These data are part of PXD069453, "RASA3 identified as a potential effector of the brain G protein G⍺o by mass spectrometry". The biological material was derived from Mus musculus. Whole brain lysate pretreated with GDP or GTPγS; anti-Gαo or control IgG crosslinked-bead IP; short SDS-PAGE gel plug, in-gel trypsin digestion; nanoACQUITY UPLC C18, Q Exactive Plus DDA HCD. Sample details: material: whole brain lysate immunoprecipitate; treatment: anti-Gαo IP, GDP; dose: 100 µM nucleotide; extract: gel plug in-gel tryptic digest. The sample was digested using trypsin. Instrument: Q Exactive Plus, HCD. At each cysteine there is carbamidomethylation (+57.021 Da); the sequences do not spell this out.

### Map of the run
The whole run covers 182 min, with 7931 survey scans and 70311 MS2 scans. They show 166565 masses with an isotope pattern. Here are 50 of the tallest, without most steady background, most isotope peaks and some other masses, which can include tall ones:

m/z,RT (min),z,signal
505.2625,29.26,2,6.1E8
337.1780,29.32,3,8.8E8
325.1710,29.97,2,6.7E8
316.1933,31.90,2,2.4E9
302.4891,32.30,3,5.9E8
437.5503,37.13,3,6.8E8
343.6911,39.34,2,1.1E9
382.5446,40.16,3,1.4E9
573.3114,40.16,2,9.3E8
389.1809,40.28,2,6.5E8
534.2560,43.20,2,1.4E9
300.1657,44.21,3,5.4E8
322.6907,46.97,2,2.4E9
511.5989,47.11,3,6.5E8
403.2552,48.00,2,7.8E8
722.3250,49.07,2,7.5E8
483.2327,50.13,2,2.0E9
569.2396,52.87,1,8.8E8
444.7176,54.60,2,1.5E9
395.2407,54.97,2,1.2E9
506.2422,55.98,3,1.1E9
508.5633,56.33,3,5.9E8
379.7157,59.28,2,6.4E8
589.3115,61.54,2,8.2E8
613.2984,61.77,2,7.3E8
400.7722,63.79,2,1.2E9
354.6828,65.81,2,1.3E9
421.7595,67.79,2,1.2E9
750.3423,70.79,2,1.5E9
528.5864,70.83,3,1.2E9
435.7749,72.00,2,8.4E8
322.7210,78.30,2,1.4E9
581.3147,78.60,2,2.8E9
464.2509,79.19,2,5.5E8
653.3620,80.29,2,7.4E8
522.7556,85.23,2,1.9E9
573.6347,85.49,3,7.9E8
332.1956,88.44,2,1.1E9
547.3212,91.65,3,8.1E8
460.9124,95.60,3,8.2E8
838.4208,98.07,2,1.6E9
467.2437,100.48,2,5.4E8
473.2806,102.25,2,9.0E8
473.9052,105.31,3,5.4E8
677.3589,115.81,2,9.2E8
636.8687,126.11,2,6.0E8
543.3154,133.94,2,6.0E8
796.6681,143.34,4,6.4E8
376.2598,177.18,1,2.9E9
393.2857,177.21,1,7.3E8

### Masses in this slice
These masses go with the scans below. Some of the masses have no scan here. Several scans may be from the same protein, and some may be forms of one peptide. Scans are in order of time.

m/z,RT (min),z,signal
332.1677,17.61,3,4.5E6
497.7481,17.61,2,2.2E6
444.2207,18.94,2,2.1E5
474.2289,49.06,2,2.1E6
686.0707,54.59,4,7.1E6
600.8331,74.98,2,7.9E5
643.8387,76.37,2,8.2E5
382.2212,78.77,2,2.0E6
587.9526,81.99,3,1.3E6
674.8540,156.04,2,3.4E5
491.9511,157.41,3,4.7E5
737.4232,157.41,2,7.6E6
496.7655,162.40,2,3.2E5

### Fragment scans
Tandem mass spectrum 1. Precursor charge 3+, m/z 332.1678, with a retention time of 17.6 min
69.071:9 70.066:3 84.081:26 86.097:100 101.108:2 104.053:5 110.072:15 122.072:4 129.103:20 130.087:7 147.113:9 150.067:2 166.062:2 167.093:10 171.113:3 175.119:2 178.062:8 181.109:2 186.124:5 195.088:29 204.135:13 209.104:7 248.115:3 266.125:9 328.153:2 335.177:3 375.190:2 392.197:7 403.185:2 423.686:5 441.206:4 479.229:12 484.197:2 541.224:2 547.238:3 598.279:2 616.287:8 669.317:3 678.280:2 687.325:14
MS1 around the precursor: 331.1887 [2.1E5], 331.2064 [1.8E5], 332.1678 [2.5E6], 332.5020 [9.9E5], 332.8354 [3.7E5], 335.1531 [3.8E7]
Sequence: IGHAHSGMGK (prob. 99%)
Protein: Synapsin-2 (Syn2, Q64332)
Assigned peaks:
ion	m/z
imm(L/I)	86.097
int. GH	195.088
imm(K-17)	84.081
y1-18	129.103
imm(H)	110.072
y7	687.325
y2	204.135
y5	479.229
int. GH-28	167.093
int. GHA	266.125
y1	147.113
y6	616.287
y1-17	130.087
int. HA	209.104
y4	392.197
imm(M)	104.053
y2-18	186.124
y9^2	441.206
y3	335.177
y7-18	669.317
b2	171.113
int. HA-28	181.109
int. GHAH	403.185
y6-18	598.279
imm(K)	101.108

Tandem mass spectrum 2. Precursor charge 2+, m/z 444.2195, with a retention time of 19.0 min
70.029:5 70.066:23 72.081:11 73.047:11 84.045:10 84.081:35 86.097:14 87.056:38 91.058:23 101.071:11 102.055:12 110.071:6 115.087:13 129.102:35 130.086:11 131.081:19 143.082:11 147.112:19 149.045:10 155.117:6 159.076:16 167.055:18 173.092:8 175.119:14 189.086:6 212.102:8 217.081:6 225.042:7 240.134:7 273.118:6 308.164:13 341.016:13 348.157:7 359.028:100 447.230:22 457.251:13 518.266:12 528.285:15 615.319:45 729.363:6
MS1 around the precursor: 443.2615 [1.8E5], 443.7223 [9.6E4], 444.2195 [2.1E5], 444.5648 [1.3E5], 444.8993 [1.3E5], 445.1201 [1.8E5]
Sequence: SANPAGAGSR (prob. 99%)
Protein: CLIP-associating protein 1 (Clasp1, Q80TV8)
Assigned peaks:
ion	m/z
y7	615.319
imm(N)	87.056
imm(P)	70.066
y5	447.230
a2	131.081
b2	159.076
y1	175.119
y7^2	308.164
y6	518.266
b3	273.118
y8	729.363

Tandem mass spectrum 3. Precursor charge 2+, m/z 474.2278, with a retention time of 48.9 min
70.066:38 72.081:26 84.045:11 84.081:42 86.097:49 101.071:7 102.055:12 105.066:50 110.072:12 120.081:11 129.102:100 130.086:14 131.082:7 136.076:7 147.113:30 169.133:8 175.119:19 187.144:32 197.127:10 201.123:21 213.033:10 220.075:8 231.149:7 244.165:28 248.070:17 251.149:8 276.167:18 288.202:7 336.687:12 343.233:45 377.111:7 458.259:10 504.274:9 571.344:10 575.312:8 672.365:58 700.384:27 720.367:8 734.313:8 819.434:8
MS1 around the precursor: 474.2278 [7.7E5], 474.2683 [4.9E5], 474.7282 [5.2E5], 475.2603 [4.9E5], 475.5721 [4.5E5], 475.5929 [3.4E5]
Sequence: SCEIDPVK (prob. 99%)
Protein: Ras GTPase-activating protein 3 (Rasa3, Q60790) (or a close relative)
Assigned peaks:
ion	m/z
y1-18	129.102
imm(L/I)	86.097
y3	343.233
imm(K-17)	84.081
imm(P)	70.066
y1	147.113
y6	700.384
imm(V)	72.081
b2	248.070
y1-17	130.086
imm(E)	102.055
imm(E-18)	84.045
y5	571.344
y4	458.259
a2	220.075
b3	377.111
Likely co-fragmented peptide: KFPAVETR, 2+, precursor 474.27. Ions: y1 175.119, y2 276.167, y4 504.274, y5 575.312, y6 672.365, y7 819.434

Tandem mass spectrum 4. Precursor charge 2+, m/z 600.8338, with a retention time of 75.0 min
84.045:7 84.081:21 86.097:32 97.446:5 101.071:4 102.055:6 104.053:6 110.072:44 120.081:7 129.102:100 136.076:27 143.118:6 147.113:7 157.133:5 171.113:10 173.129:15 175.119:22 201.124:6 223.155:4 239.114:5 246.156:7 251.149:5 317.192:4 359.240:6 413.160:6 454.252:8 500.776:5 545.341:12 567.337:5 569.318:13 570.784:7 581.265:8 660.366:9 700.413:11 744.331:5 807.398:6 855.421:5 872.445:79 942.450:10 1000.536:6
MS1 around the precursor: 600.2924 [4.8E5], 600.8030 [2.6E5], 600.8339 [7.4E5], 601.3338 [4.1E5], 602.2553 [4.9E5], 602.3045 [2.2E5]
Sequence: SLKPDDLGSLR (prob. 99%)
Protein: Ras GTPase-activating protein 3 (Rasa3, Q60790)
Assigned peaks:
ion	m/z
y8	872.445
imm(L/I)	86.097
y1	175.119
imm(K-17)	84.081
a2	173.129
y5	545.341
y6	660.366
y9	1000.536
b2	201.124
y8-17	855.421
y9^2	500.776

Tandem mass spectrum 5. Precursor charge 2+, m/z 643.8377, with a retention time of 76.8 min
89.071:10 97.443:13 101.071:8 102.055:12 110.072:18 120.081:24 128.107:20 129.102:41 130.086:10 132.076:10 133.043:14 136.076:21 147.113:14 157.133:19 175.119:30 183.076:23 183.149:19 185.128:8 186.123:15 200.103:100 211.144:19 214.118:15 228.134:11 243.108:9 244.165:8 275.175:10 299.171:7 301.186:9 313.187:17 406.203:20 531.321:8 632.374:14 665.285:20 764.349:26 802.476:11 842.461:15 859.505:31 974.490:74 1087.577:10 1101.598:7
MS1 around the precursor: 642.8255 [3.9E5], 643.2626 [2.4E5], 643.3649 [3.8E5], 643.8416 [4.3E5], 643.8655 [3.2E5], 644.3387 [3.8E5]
Sequence: AQIPIVGSN[Deamidated]GSSR (prob. 95%)
Protein: Sodium- and chloride-dependent glycine transporter 1 (Slc6a9, P28571)
Assigned peaks:
ion	m/z
b2	200.103
y10	974.490
y1	175.119
y8	764.349
b2-17	183.076
y7	665.285
y4	406.203
int. IP-28	183.149
int. IP	211.144
b3	313.187
y11	1087.577
imm(Q)	101.071

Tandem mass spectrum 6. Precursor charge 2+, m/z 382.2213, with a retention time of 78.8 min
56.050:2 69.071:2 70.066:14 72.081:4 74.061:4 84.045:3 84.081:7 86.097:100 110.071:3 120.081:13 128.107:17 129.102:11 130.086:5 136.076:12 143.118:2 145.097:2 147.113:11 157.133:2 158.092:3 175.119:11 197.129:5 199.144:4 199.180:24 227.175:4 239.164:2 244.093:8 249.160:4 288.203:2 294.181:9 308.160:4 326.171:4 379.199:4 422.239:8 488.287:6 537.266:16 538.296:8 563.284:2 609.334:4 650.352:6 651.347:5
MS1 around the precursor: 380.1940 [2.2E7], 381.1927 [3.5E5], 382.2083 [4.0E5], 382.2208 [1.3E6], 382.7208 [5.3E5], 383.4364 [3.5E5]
Sequence: LLDGAFK (prob. 99%)
Protein: CLIP-associating protein 1 (Clasp1, Q80TV8)
Assigned peaks:
ion	m/z
imm(L/I)	86.097
a2	199.180
y5	537.266
imm(F)	120.081
y1	147.113
y1-18	129.102
y2	294.181
y4	422.239
int. DGA	244.093
imm(K-17)	84.081
y6	650.352
y1-17	130.086
b2	227.175

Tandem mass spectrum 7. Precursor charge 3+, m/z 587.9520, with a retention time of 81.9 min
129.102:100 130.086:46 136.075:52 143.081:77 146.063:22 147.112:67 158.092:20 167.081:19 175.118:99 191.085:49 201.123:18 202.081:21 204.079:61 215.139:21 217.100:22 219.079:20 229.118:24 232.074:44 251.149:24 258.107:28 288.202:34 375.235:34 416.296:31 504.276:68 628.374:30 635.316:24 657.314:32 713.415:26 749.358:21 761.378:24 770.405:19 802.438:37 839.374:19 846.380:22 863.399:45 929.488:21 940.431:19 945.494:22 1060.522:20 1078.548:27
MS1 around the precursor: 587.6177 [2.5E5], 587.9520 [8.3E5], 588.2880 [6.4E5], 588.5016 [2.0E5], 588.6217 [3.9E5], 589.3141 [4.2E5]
Sequence: LKDGENLENNMESLR (prob. 98%)
Protein: Ras GTPase-activating protein 3 (Rasa3, Q60790)
Assigned peaks:
ion	m/z
y1	175.118
y4	504.276
y7	863.399
y2	288.202
y3	375.235
b6	657.314
y5	635.316
y7-17	846.380
y6	749.358
y1-17	158.092
b7	770.405

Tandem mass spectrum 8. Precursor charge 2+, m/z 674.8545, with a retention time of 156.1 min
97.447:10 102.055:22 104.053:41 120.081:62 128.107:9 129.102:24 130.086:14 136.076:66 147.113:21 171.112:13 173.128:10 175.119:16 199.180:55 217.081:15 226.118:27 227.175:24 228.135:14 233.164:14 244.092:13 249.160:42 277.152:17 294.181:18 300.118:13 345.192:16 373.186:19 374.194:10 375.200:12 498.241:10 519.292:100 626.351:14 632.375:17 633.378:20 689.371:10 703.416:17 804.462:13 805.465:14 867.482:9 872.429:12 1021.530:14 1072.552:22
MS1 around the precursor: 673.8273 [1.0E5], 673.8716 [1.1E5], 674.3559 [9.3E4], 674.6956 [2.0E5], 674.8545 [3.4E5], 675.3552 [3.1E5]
Sequence: IYSLFNLYMGK (prob. 90%)
Protein: Ras GTPase-activating protein 3 (Rasa3, Q60790)
Assigned peaks:
ion	m/z
imm(Y)	136.076
imm(F)	120.081
a2	249.160
imm(M)	104.053
y1-18	129.102
y9	1072.552
y1	147.113
b2	277.152
y1-17	130.086
int. LFN	375.200
y7	872.429
y4	498.241
Likely co-fragmented peptide: IIGLDQVAGMSETALPGAFK, 3+, precursor 673.36. Ions: b2 227.175, y2 294.181, y5 519.292, y6 632.375, y7 703.416, y8 804.462

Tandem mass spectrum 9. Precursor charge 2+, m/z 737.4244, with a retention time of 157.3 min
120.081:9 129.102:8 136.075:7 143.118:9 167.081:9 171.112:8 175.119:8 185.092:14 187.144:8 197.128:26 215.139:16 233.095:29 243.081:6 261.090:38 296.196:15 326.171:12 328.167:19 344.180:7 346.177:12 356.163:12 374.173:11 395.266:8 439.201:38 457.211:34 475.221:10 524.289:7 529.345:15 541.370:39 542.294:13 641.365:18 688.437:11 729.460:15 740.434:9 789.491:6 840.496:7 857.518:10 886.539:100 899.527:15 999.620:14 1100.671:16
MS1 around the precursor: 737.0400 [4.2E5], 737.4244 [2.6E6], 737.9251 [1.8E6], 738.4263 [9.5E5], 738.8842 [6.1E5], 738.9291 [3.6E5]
Sequence: EMLTLPTFPVVVK (prob. 99%)
Protein: Synapsin-2 (Syn2, Q64332)
Assigned peaks:
ion	m/z
y8	886.539
y5	541.370
b2	261.090
b4-18	457.211
a2	233.095
int. PV	197.128
int. PTFPVV	641.365
y10	1100.671
int. LT	215.139
int. PVV	296.196
y9	999.620
int. PTFPV	542.294
b3-18	356.163
a3	346.177
b3	374.173
y6	688.437
b4	475.221
imm(F)	120.081
y1-18	129.102
int. LT-28	187.144
int. PVVV	395.266
y7	789.491
b2-18	243.081

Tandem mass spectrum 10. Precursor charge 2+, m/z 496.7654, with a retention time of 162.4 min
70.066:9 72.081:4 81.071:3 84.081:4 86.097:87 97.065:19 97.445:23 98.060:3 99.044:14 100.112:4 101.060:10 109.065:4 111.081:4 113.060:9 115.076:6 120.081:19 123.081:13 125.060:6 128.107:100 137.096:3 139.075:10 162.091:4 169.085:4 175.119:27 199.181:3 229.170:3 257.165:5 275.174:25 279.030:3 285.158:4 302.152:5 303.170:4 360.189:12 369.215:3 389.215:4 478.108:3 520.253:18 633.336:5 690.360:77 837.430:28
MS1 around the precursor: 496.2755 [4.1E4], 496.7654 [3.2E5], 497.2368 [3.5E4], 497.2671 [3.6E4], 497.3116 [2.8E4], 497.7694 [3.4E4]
Sequence: YPVLMNQK (prob. 55%)
Protein: Olfactory receptor (Or2v2, Q8VEY7), if the peptide is right
Assigned peaks:
ion	m/z
imm(L/I)	86.097
y2	275.174
y4	520.253
b3	360.189
imm(P)	70.066
y5	633.336
imm(V)	72.081
y3	389.215
imm(K-17)	84.081

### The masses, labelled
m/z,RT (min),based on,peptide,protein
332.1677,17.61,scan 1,IGHAHSGMGK,Syn2
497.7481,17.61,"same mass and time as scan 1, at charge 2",IGHAHSGMGK,Syn2
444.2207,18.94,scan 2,SANPAGAGSR,Clasp1
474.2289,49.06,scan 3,SCEIDPVK,Rasa3 (or a close relative)
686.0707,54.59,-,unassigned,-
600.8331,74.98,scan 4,SLKPDDLGSLR,Rasa3
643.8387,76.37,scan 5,AQIPIVGSN[Deamidated]GSSR,Slc6a9
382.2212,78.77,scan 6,LLDGAFK,Clasp1
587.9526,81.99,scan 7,LKDGENLENNMESLR,Rasa3
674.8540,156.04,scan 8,IYSLFNLYMGK,Rasa3
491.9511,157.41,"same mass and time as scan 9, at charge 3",EMLTLPTFPVVVK,Syn2
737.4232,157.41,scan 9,EMLTLPTFPVVVK,Syn2
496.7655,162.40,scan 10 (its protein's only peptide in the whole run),YPVLMNQK (uncertain),"Or2v2, if the peptide is right (rests on one peptide)"

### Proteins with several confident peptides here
- Scans 1 and 9: 2 peptides of Synapsin-2 (Syn2, Q64332). These scans cover residues 258-280 of its 586 residues.
- Scans 2 and 6: 2 peptides of CLIP-associating protein 1 (Clasp1, Q80TV8). These scans cover residues 368-374 and 676-685 of its 1535 residues.
- Scans 3, 4, 7 and 8: 4 peptides of Ras GTPase-activating protein 3 (Rasa3, Q60790). These scans cover residues 274-284, 409-431 and 733-743 of its 834 residues. 1 of the peptides could also come from a close relative.